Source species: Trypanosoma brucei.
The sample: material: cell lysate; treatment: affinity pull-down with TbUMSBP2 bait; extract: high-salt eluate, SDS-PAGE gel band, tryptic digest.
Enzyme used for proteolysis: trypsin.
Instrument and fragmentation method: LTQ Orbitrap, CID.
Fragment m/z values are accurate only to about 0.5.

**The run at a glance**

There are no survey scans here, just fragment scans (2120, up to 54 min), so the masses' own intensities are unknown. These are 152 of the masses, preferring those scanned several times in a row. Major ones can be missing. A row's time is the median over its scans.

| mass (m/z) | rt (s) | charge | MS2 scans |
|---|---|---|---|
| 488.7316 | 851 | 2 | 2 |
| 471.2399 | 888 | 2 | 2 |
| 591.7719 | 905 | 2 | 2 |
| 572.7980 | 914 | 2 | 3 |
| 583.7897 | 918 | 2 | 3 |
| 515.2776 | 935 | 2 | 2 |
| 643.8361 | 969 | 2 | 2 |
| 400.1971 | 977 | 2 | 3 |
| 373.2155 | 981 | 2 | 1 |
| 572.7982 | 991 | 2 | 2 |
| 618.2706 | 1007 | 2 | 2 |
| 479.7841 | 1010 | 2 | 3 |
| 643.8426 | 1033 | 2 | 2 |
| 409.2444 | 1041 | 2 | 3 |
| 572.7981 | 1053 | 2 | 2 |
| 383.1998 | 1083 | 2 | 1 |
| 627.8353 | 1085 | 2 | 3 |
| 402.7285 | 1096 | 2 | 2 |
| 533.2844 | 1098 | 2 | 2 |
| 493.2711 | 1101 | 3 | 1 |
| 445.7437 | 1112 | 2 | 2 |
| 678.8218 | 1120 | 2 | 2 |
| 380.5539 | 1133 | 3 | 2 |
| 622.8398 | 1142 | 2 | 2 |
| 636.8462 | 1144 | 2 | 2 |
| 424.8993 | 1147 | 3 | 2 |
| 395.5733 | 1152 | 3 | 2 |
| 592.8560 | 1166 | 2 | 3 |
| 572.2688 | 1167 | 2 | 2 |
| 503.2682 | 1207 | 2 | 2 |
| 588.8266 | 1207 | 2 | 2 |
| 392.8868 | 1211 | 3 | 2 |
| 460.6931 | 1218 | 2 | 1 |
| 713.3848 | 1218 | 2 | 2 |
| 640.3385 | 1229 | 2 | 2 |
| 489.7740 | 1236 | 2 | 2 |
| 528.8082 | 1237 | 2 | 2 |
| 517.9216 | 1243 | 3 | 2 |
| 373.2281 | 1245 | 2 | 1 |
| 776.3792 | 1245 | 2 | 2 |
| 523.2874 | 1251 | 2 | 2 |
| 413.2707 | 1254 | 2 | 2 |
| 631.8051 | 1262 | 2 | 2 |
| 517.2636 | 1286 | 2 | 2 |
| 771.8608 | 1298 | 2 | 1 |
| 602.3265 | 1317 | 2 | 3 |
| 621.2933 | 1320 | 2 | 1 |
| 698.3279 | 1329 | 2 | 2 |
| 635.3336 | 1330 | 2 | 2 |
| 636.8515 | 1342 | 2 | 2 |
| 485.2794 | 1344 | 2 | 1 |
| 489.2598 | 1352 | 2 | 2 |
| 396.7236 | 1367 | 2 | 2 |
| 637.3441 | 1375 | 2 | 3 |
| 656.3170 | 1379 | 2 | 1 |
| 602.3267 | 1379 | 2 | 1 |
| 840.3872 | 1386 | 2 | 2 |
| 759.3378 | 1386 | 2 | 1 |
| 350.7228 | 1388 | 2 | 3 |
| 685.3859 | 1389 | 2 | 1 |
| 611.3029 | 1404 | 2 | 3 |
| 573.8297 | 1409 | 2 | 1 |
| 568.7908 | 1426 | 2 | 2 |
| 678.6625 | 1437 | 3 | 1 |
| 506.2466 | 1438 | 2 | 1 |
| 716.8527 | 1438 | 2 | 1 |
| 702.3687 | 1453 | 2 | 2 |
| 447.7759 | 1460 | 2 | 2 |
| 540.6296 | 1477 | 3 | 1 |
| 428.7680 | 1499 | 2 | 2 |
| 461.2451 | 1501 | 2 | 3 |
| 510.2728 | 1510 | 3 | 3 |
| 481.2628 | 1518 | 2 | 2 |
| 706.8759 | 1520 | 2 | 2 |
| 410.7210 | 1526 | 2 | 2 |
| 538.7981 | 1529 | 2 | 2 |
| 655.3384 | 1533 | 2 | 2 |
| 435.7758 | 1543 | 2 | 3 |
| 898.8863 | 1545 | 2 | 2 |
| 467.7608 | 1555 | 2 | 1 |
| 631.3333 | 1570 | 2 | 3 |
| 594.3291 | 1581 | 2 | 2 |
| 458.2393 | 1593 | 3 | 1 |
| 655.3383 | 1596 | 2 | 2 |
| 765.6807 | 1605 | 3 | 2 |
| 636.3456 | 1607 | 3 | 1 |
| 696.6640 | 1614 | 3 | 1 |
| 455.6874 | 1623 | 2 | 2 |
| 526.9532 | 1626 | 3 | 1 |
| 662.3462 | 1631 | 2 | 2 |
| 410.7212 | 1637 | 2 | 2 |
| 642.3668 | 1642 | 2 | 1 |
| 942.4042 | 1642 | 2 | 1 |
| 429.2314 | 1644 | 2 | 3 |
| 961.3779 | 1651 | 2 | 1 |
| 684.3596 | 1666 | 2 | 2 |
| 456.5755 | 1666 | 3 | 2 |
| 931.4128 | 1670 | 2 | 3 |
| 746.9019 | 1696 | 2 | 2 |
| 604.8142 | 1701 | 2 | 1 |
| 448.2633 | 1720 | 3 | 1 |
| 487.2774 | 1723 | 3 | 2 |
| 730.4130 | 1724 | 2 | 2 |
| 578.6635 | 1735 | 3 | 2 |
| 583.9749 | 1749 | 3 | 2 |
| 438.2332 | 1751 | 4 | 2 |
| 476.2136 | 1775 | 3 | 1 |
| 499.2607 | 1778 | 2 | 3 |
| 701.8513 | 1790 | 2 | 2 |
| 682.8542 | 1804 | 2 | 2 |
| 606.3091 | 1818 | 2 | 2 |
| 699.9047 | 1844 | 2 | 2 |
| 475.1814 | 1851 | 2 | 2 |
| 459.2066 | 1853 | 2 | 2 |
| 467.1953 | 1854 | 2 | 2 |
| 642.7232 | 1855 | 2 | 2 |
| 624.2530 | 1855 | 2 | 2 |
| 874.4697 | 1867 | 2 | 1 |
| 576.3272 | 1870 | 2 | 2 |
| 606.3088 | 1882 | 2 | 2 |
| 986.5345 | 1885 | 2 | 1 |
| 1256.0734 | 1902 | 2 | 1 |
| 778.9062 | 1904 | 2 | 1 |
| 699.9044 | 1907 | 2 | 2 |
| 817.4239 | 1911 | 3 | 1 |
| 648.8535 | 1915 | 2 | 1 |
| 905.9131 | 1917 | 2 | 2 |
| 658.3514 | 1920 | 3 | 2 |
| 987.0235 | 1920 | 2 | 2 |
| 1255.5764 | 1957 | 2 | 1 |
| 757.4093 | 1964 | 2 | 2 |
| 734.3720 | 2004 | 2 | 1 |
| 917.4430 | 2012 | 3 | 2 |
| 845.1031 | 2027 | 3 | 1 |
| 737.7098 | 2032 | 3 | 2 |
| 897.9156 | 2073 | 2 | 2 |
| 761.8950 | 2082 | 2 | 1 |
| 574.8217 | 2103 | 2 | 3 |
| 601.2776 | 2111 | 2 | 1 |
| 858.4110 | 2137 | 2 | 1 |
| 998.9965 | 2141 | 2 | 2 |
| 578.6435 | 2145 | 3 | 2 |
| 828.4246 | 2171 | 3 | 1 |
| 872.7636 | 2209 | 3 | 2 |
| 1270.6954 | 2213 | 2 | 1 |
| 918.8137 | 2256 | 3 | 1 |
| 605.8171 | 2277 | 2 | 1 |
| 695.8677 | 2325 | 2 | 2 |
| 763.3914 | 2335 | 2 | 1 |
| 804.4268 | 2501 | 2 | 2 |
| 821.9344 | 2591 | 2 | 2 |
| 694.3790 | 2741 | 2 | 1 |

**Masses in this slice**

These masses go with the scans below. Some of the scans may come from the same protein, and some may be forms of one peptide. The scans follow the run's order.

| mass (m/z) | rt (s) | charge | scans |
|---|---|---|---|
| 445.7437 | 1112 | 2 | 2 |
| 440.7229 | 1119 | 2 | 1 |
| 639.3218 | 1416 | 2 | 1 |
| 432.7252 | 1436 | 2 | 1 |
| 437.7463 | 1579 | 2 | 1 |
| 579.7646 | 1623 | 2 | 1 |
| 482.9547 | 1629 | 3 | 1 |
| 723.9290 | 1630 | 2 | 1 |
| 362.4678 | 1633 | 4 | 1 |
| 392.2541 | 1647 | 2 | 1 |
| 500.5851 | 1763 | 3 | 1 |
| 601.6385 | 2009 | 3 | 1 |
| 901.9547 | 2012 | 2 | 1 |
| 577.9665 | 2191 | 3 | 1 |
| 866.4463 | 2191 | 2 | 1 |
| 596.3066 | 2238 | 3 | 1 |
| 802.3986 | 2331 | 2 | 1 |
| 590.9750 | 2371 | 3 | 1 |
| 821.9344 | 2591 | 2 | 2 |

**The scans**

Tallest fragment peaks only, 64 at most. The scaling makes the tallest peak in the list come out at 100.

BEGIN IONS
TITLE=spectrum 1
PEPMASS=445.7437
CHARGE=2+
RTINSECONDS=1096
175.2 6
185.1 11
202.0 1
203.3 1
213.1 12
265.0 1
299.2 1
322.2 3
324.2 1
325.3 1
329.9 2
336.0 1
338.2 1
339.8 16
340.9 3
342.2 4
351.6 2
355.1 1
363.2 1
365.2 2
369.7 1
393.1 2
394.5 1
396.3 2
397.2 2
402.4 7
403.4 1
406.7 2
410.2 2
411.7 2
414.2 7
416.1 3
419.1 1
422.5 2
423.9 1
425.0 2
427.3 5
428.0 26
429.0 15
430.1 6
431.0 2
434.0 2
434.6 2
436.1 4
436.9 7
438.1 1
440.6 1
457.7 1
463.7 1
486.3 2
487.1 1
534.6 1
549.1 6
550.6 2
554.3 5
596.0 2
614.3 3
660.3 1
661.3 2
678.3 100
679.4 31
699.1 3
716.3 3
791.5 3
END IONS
Putative peptide: VIEM(+15.99)NIR, 98%
Marked peaks: y1+ at 175.2 | a2+ at 185.1 | b2+ at 213.1 | y5++ at 339.8 | b3+ at 342.2 | y3+ at 402.4 | y3+ isotope at 403.4 | prec-H2O++ at 436.9 | y5-NH3+ at 661.3 | y5+ at 678.3 | y5+ isotope at 679.4 | b6+ at 716.3 | y6+ at 791.5

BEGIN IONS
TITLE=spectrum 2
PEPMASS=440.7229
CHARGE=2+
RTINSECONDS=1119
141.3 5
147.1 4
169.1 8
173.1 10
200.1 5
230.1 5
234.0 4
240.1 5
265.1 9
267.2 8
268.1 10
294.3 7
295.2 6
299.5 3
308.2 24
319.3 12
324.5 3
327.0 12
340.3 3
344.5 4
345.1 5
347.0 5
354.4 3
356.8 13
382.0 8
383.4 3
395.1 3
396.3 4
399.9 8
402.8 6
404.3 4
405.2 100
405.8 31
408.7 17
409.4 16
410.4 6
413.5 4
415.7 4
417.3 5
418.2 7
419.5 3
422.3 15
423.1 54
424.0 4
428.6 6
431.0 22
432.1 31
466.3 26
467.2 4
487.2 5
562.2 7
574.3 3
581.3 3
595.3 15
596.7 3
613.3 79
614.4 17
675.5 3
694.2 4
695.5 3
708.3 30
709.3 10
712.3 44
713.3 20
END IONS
Putative peptide: APVFM(+15.99)GSR, 99%
Marked peaks: b2+ at 169.1 | a3+ at 240.1 | b3+ at 268.1 | y3+ at 319.3 | y6++ at 356.8 | y7++ at 405.2 | prec-H2O++ at 432.1 | y4+ at 466.3 | y4+ isotope at 467.2 | b5+ at 562.2 | y5-H2O+ at 595.3 | y5+ at 613.3 | y5+ isotope at 614.4 | y6+ at 712.3 | y6+ isotope at 713.3

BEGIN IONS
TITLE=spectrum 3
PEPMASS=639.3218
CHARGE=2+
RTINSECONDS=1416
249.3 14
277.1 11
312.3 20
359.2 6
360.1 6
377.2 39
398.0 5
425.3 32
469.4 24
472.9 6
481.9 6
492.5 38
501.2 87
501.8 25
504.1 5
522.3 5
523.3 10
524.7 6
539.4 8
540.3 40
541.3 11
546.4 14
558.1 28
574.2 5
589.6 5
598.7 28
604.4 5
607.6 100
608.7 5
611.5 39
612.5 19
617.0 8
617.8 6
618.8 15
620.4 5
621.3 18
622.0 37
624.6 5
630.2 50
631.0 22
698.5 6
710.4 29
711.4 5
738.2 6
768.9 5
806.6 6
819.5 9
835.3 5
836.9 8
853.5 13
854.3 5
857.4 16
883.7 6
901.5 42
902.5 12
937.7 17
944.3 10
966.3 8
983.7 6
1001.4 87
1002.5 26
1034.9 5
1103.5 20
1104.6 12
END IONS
Putative peptide: YIGSM(+15.99)VADIHR, 99%
Marked peaks: a2+ at 249.3 | b2+ at 277.1 | y2+ at 312.3 | y3+ at 425.3 | y8++ at 472.9 | y9++ at 501.2 | y4-H2O+ at 522.3 | y4-NH3+ at 523.3 | y4+ at 540.3 | y4+ isotope at 541.3 | y10++ at 558.1 | y5+ at 611.5 | y5+ isotope at 612.5 | prec-H2O++ at 630.2 | y6+ at 710.4 | y6+ isotope at 711.4 | b7+ at 738.2 | b8-H2O+ at 835.3 | b8+ at 853.5 | b8+ isotope at 854.3 | y7+ at 857.4 | y8+ at 944.3 | b9+ at 966.3 | y9+ at 1001.4 | y9+ isotope at 1002.5 | b10+ at 1103.5 | b10+ isotope at 1104.6

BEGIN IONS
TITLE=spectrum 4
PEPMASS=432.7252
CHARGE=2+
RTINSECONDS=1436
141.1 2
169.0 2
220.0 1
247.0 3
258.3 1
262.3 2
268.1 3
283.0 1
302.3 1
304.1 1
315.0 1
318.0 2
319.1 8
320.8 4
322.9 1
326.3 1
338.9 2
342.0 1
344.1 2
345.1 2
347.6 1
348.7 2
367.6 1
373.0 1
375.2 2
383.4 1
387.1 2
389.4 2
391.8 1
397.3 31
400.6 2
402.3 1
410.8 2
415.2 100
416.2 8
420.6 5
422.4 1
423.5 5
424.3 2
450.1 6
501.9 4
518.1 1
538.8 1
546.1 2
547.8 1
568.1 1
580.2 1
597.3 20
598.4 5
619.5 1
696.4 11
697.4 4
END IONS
Against scan 2, this peptide measures about 16.00 Da lighter. The peaks in common include scan 2's b2+, b3+ and y3+. Moved by the same mass, divided by the ion's charge: that scan's y4+ to 450.1, y5+ to 597.3, y6+ to 696.4, y6++ to 348.7, y7++ to 397.3.
Putative peptide: APVFMGSR, 99%
Marked peaks: b2+ at 169.0 | b3+ at 268.1 | y3+ at 319.1 | y6++ at 348.7 | y7++ at 397.3 | b4+ at 415.2 | b4+ isotope at 416.2 | y4+ at 450.1 | y5+ at 597.3 | y5+ isotope at 598.4 | y6+ at 696.4 | y6+ isotope at 697.4

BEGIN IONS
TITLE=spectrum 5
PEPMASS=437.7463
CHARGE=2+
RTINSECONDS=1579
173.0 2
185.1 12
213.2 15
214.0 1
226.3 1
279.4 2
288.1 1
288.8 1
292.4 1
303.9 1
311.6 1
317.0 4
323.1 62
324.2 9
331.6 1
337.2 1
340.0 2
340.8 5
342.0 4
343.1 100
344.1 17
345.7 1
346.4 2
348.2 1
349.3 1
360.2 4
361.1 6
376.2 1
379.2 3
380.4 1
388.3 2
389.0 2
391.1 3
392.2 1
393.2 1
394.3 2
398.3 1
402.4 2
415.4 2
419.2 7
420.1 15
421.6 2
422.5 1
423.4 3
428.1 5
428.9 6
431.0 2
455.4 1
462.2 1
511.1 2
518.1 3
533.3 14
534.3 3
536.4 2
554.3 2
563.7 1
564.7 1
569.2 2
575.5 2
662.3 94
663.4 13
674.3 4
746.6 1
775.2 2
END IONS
Compared with scan 1, the neutral mass is about 15.99 Da lighter. The peaks in common include that scan's b2+ and y3+. Moved by the same mass: that scan's y5+ to 662.3.
Putative peptide: VIEMNIR, 95%
Marked peaks: a2+ at 185.1 | b2+ at 213.2 | y3+ at 402.4 | prec-H2O++ at 428.9 | y4+ at 533.3 | y4+ isotope at 534.3 | b5-H2O+ at 569.2 | y5+ at 662.3 | y5+ isotope at 663.4

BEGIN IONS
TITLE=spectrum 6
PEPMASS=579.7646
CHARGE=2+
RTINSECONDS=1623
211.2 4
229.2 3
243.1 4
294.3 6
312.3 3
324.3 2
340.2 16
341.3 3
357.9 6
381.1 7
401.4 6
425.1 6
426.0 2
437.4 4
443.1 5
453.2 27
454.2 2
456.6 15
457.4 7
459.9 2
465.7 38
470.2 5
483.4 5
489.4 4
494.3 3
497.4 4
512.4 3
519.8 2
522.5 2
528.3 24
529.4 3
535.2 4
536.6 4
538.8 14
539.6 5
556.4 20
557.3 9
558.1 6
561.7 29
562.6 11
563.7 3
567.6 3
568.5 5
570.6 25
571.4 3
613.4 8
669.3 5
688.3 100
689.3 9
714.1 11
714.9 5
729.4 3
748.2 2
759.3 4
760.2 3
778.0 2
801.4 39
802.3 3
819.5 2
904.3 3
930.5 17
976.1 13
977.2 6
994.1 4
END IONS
Putative peptide: EVELC(+57.02)M(+15.99)SFK, 99%
Marked peaks: b2-H2O+ at 211.2 | b2+ at 229.2 | y2+ at 294.3 | b3-H2O+ at 340.2 | y3+ at 381.1 | b4-H2O+ at 453.2 | b4-H2O+ isotope at 454.2 | y7++ at 465.7 | y4+ at 528.3 | y4+ isotope at 529.4 | prec-H2O++ at 570.6 | b5-H2O+ at 613.4 | y5+ at 688.3 | y5+ isotope at 689.3 | y6+ at 801.4 | y6+ isotope at 802.3 | y7+ at 930.5

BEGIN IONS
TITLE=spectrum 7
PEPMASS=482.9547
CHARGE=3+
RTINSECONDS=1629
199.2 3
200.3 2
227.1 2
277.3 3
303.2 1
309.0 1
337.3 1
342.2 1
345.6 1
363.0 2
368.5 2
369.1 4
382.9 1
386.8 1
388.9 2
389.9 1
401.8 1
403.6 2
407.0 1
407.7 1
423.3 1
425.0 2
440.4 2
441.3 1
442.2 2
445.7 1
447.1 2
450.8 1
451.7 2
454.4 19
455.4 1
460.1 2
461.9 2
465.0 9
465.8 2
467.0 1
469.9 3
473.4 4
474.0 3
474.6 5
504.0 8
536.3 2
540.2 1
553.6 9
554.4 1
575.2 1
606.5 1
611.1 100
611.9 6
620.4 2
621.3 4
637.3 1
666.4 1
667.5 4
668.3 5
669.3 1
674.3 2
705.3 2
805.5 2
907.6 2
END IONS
Putative peptide: LLDVVPKEIHQR, 99%
Marked peaks: a2+ at 199.2 | b2+ at 227.1 | y4++ at 277.3 | y3+ at 440.4 | y7++ at 454.4 | y8++ at 504.0 | y9++ or y4+ at 553.6 | y10++ at 611.1 | y11++ at 667.5 | y7+ at 907.6

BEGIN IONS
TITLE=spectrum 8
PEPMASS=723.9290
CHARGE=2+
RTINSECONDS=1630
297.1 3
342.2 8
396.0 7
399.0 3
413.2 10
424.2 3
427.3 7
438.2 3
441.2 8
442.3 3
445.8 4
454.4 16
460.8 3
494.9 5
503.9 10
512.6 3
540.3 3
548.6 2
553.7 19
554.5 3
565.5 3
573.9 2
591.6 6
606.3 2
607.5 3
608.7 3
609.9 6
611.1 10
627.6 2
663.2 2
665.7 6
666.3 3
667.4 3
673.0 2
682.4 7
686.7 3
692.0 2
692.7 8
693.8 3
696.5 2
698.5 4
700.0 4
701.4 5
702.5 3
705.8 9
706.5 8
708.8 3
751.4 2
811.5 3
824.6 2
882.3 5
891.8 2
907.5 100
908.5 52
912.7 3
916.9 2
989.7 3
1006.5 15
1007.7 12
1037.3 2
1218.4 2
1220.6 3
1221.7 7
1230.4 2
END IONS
Same neutral mass as scan 7, in a different charge state and at about the same time. The peaks in common include that scan's y7+, y7++, y8++ and y10++.
Putative peptide: LLDVVPKEIHQR, 99%
Marked peaks: b3+ at 342.2 | a4+ at 413.2 | b4+ at 441.2 | b4+ isotope at 442.3 | y7++ at 454.4 | y8++ at 503.9 | b5+ at 540.3 | y9++ at 553.7 | y10++ at 611.1 | y5+ at 682.4 | y7+ at 907.5 | y7+ isotope at 908.5 | y8+ at 1006.5 | y10+ at 1220.6

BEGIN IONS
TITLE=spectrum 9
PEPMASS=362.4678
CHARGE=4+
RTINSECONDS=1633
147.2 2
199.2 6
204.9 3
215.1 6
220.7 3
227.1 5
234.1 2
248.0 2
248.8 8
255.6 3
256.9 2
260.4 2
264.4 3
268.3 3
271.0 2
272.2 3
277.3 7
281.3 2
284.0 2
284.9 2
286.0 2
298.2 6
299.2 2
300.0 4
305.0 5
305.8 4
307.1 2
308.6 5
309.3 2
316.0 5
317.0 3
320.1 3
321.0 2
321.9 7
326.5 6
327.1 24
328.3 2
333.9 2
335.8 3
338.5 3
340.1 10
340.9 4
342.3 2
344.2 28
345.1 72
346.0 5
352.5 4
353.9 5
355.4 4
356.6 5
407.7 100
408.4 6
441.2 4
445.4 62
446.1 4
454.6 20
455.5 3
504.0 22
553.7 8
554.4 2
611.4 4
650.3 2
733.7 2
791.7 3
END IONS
Same neutral mass as scan 7, in a different charge state and at about the same time. Shared peaks include scan 7's b2+, y7++ and y8++.
Putative peptide: LLDVVPKEIHQR, 98%
Marked peaks: a2+ at 199.2 | b2+ at 227.1 | y10+++ at 407.7 | b4+ at 441.2 | y11+++ or y7-H2O++ at 445.4 | y7++ at 454.6 | y8++ at 504.0

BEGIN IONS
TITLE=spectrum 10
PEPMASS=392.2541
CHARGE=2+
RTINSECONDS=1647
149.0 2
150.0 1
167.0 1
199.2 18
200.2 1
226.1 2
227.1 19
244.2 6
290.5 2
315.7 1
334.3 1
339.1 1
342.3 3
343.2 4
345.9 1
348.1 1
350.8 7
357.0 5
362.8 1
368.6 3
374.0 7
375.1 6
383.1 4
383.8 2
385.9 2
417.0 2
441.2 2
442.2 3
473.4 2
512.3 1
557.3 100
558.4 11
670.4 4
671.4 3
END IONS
Against scan 8, the neutral mass is about 663.35 Da lighter. Recurring here: scan 8's b3+ and b4+. Shifted by that mass: that scan's y7+ to 244.2 (y2+ here), y8+ to 343.2 (y3+ here), y10+ to 557.3 (y5+ here).
Putative peptide: LLDVVPK, 99%
Marked peaks: a2+ at 199.2 | y2-H2O+ at 226.1 | b2+ or y2-NH3+ at 227.1 | y2+ at 244.2 | b3+ at 342.3 | y3+ at 343.2 | b4+ at 441.2 | y4+ at 442.2 | y5+ at 557.3 | y5+ isotope at 558.4 | y6+ at 670.4

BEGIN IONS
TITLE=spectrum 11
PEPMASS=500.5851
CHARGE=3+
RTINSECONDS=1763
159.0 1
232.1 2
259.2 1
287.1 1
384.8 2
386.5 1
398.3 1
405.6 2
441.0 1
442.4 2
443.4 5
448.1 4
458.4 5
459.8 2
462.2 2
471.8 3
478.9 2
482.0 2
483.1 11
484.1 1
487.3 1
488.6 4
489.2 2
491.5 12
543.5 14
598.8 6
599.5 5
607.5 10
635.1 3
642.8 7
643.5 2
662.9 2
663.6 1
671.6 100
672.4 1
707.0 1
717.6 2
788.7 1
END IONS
Putative peptide: SAGAQGLFGHLNDGR, 99%
Marked peaks: y2+ at 232.1 | y13+++ at 448.1 | y8++ at 458.4 | y14+++ at 471.8 | y10++ at 543.5 | y11++ at 607.5 | b13++ at 635.1 | y12++ at 642.8 | y13++ at 671.6

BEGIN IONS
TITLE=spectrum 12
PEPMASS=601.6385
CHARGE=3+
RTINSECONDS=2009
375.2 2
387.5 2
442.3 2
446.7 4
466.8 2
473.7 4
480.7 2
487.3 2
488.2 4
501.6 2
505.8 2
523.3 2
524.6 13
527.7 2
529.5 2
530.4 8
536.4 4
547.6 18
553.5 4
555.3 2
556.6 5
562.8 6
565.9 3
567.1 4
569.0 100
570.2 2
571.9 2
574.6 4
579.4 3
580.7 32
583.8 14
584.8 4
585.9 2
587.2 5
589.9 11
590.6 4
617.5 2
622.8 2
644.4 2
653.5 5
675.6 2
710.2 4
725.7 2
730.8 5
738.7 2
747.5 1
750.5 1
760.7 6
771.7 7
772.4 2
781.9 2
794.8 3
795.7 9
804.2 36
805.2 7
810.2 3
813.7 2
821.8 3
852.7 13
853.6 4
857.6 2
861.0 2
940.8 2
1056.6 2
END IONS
Putative peptide: VPSTLM(+15.99)QFLM(+15.99)HNQPK, 98%
Marked peaks: y14+++ at 569.0 | y10++ at 653.5 | y13++ at 804.2 | y14++ at 852.7

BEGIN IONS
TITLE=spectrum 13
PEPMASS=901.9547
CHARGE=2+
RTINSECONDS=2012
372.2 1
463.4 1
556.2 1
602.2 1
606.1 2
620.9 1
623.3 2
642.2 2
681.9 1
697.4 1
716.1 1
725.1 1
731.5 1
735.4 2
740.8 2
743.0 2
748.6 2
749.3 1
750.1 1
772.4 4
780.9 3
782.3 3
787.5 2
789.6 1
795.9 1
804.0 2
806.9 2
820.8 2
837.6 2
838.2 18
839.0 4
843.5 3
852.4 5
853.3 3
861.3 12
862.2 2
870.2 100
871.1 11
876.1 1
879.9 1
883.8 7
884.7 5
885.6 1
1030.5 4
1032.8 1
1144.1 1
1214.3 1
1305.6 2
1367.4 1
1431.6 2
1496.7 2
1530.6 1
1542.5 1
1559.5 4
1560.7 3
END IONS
Putative peptide: VPSTLM(+15.99)QFLM(+15.99)HNQPK, 90%
Marked peaks: y5+ at 623.3 | y14-H2O++ at 843.5 | y14++ at 852.4 | y8+ at 1030.5

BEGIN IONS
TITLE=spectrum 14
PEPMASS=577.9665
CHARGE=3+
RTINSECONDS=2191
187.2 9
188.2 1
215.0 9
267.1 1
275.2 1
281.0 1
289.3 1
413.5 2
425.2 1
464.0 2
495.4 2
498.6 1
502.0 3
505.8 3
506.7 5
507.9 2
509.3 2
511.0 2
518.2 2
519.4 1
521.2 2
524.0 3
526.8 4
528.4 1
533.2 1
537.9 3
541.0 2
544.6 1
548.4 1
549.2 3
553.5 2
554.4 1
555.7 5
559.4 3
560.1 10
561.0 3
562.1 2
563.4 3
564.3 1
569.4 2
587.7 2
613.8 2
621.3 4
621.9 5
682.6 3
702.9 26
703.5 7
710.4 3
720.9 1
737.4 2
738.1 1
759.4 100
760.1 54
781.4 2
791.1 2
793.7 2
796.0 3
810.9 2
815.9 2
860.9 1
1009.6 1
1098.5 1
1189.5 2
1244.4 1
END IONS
Putative peptide: TLLYGGIFC(+57.02)YPGDKK, 99%
Marked peaks: a2+ at 187.2 | b2+ at 215.0 | y13+++ at 506.7 | y11++ at 621.3 | y12++ at 702.9 | y13++ at 759.4

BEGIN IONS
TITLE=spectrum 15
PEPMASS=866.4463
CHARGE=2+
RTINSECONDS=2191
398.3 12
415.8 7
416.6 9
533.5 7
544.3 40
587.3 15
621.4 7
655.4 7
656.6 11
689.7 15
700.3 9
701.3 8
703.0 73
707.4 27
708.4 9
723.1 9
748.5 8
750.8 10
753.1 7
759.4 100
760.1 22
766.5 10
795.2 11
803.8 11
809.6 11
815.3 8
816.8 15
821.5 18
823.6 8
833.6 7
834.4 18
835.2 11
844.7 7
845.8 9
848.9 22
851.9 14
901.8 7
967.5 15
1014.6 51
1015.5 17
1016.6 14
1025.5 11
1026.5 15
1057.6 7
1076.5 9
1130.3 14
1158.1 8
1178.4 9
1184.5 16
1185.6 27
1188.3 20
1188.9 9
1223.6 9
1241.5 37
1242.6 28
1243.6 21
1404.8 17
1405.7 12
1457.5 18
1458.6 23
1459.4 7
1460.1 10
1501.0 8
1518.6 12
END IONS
The same neutral mass as scan 14, at another charge and at about the same time. Shared peaks include that scan's y11++, y12++ and y13++.
Putative peptide: TLLYGGIFC(+57.02)YPGDKK, 99%
Marked peaks: y5+ at 544.3 | b6-H2O+ at 587.3 | y11++ at 621.4 | b7-H2O+ at 700.3 | y12++ at 703.0 | y6+ at 707.4 | y6+ isotope at 708.4 | y13++ at 759.4 | y8+ at 1014.6 | y8+ isotope at 1015.5 | b9+ at 1025.5 | y10+ at 1184.5 | y11-H2O+ at 1223.6 | y11+ at 1241.5 | y11+ isotope at 1242.6 | y12+ at 1404.8 | y12+ isotope at 1405.7 | b13+ at 1457.5

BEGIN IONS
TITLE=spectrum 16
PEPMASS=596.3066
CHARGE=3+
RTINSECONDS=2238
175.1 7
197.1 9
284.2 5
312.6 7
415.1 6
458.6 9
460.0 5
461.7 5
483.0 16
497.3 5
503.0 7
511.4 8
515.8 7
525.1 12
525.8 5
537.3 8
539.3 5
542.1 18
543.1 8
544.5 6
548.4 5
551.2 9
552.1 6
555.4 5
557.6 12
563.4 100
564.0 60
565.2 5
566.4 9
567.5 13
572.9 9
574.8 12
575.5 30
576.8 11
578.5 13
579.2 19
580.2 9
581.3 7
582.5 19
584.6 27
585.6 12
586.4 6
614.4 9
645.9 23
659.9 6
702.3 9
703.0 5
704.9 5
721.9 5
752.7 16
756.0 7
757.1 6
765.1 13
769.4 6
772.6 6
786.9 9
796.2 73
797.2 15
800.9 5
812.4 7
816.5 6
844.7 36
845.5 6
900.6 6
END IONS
Against scan 12, the neutral mass is about 16.00 Da lighter. Moved by the same mass, divided by the ion's charge: scan 12's y13++ to 796.2, y14++ to 844.7, y14+++ to 563.4.
Putative peptide: VPSTLMQFLM(+15.99)HNQPK, 85% / VPSTLM(+15.99)QFLMHNQPK, 10%
Marked peaks under the best match: b2+ at 197.1 | b3+ at 284.2 | y8++ at 515.8 | y14+++ at 563.4 | y11++ at 702.3 | y12++ at 752.7 | b13++ at 772.6 | y13-H2O++ at 786.9 | y13++ at 796.2 | y14++ at 844.7

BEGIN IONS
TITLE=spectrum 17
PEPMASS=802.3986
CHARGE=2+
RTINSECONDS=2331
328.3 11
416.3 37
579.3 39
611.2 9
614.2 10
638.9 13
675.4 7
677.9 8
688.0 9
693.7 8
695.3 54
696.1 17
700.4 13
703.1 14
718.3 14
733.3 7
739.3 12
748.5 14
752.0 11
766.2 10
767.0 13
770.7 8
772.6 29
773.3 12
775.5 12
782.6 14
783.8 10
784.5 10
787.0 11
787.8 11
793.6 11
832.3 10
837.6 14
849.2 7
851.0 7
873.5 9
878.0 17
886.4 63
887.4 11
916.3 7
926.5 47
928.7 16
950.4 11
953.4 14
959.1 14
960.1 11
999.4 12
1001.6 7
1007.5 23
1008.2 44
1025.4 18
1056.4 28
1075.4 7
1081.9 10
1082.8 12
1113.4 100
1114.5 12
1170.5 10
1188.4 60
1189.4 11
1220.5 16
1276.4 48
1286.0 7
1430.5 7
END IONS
Against scan 15, the neutral mass is about 128.10 Da lighter. Shared peaks include scan 15's b9+. Moved by the same mass: scan 15's y5+ to 416.3 (y4+ here), y6+ to 579.3 (y5+ here), y8+ to 886.4 (y7+ here), y10+ to 1056.4 (y9+ here), y11+ to 1113.4 (y10+ here).
Putative peptide: TLLYGGIFC(+57.02)YPGDK, 99%
Marked peaks: b3+ at 328.3 | y4+ at 416.3 | y5+ at 579.3 | y11++ at 638.9 | y12++ at 695.3 | b7-H2O+ at 700.4 | b7+ at 718.3 | y6+ at 739.3 | y13++ at 752.0 | prec-H2O++ at 793.6 | y7+ at 886.4 | y7+ isotope at 887.4 | y8+ at 999.4 | b9-H2O+ at 1007.5 | b9+ at 1025.4 | y9+ at 1056.4 | y10+ at 1113.4 | y10+ isotope at 1114.5 | b10-H2O+ at 1170.5 | b10+ at 1188.4 | b10+ isotope at 1189.4 | y11+ at 1276.4

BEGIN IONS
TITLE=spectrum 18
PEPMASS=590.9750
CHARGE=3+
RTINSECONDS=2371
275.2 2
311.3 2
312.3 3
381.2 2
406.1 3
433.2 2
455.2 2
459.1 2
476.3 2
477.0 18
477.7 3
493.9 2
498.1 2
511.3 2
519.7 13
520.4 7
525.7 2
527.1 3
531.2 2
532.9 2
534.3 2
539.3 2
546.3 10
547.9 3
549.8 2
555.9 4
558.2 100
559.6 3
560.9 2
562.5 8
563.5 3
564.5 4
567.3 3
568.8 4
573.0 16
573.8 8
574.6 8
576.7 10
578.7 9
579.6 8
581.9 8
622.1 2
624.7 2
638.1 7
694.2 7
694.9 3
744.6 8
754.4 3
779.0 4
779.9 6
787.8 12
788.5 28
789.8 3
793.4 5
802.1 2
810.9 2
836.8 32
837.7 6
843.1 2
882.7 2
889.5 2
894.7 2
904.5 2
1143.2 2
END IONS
Compared with scan 16, this peptide measures about 15.99 Da lighter. Moved by the same mass, divided by the ion's charge: scan 16's y12++ to 744.6, y13++ to 787.8, y14++ to 836.8, y14+++ to 558.2.
Putative peptide: VPSTLMQFLMHNQPK, 90%
Marked peaks: y5++ at 312.3 | y13-H2O+++ at 519.7 | y14+++ at 558.2 | y12++ at 744.6 | y6+ at 754.4 | y13++ at 787.8 | y14++ at 836.8 | b8+ at 904.5

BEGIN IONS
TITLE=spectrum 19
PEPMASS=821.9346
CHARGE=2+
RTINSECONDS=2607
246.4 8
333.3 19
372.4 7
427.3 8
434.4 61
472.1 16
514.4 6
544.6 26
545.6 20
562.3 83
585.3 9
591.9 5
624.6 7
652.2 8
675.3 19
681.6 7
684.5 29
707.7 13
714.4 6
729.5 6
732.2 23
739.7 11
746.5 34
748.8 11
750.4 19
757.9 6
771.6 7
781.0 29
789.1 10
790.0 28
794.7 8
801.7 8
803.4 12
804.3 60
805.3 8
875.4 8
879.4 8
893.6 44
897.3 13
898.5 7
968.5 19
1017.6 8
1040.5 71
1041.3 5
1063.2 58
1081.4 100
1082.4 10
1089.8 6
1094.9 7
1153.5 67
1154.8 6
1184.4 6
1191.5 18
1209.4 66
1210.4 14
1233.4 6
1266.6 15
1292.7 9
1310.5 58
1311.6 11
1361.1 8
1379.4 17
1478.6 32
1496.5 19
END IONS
Putative peptide: GAFTLLM(+15.99)M(+15.99)AIQTSVK, 99%
Marked peaks: y2+ at 246.4 | y3+ at 333.3 | y4+ at 434.4 | b5-H2O+ at 472.1 | y5+ at 562.3 | b6-H2O+ at 585.3 | y6+ at 675.3 | y12++ at 684.5 | y7-NH3+ at 729.5 | b7-H2O+ at 732.2 | y7+ at 746.5 | b7+ at 750.4 | y13++ at 757.9 | y8-H2O+ at 875.4 | b8-H2O+ at 879.4 | y8+ at 893.6 | b8+ at 897.3 | b9+ at 968.5 | y9+ at 1040.5 | y9+ isotope at 1041.3 | b10+ at 1081.4 | b10+ isotope at 1082.4 | y10+ at 1153.5 | b11-H2O+ at 1191.5 | b11+ at 1209.4 | b11+ isotope at 1210.4 | y11+ at 1266.6 | b12-H2O+ at 1292.7 | b12+ at 1310.5 | b12+ isotope at 1311.6 | b14-H2O+ at 1478.6 | b14+ at 1496.5

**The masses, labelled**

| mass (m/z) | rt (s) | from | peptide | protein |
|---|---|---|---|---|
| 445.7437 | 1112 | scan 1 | VIEM(+15.99)NIR | fructose-bisphosphatase (Q38EA4) |
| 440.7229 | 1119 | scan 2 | APVFM(+15.99)GSR | fructose-bisphosphatase (Q38EA4) |
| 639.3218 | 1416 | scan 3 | YIGSM(+15.99)VADIHR | fructose-bisphosphatase (Q38EA4) |
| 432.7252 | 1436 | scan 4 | APVFMGSR | fructose-bisphosphatase (Q38EA4) |
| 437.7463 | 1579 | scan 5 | VIEMNIR | fructose-bisphosphatase (Q38EA4) |
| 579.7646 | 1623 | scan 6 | EVELC(+57.02)M(+15.99)SFK | fructose-bisphosphatase (Q38EA4) |
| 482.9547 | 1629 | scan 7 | LLDVVPKEIHQR | fructose-bisphosphatase (Q38EA4) |
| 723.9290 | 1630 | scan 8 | LLDVVPKEIHQR | fructose-bisphosphatase (Q38EA4) |
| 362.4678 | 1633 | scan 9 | LLDVVPKEIHQR | fructose-bisphosphatase (Q38EA4) |
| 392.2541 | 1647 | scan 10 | LLDVVPK | fructose-bisphosphatase (Q38EA4) |
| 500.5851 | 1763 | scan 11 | SAGAQGLFGHLNDGR | fructose-bisphosphatase (Q38EA4) |
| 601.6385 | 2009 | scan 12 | VPSTLM(+15.99)QFLM(+15.99)HNQPK | fructose-bisphosphatase (Q38EA4) |
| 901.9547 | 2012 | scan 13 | VPSTLM(+15.99)QFLM(+15.99)HNQPK | fructose-bisphosphatase (Q38EA4) |
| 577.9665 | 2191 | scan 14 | TLLYGGIFC(+57.02)YPGDKK | fructose-bisphosphatase (Q38EA4) |
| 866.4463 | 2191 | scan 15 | TLLYGGIFC(+57.02)YPGDKK | fructose-bisphosphatase (Q38EA4) |
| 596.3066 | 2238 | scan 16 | VPSTLMQFLM(+15.99)HNQPK (site uncertain) | fructose-bisphosphatase (Q38EA4) |
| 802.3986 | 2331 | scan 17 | TLLYGGIFC(+57.02)YPGDK | fructose-bisphosphatase (Q38EA4) |
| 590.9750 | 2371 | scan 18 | VPSTLMQFLMHNQPK | fructose-bisphosphatase (Q38EA4) |
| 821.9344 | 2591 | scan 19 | GAFTLLM(+15.99)M(+15.99)AIQTSVK | fructose-bisphosphatase (Q38EA4) |

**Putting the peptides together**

- Scans 1, 2, 3, 4, 5, 6, 7, 8, 9, 10, 11, 12, 13, 14, 15, 16, 17, 18 and 19: 11 peptides of fructose-bisphosphatase (Tb09.211.0540, Q38EA4). These scans cover residues 7-21, 25-61, 247-272, 305-324 and 326-334 of its 350 residues.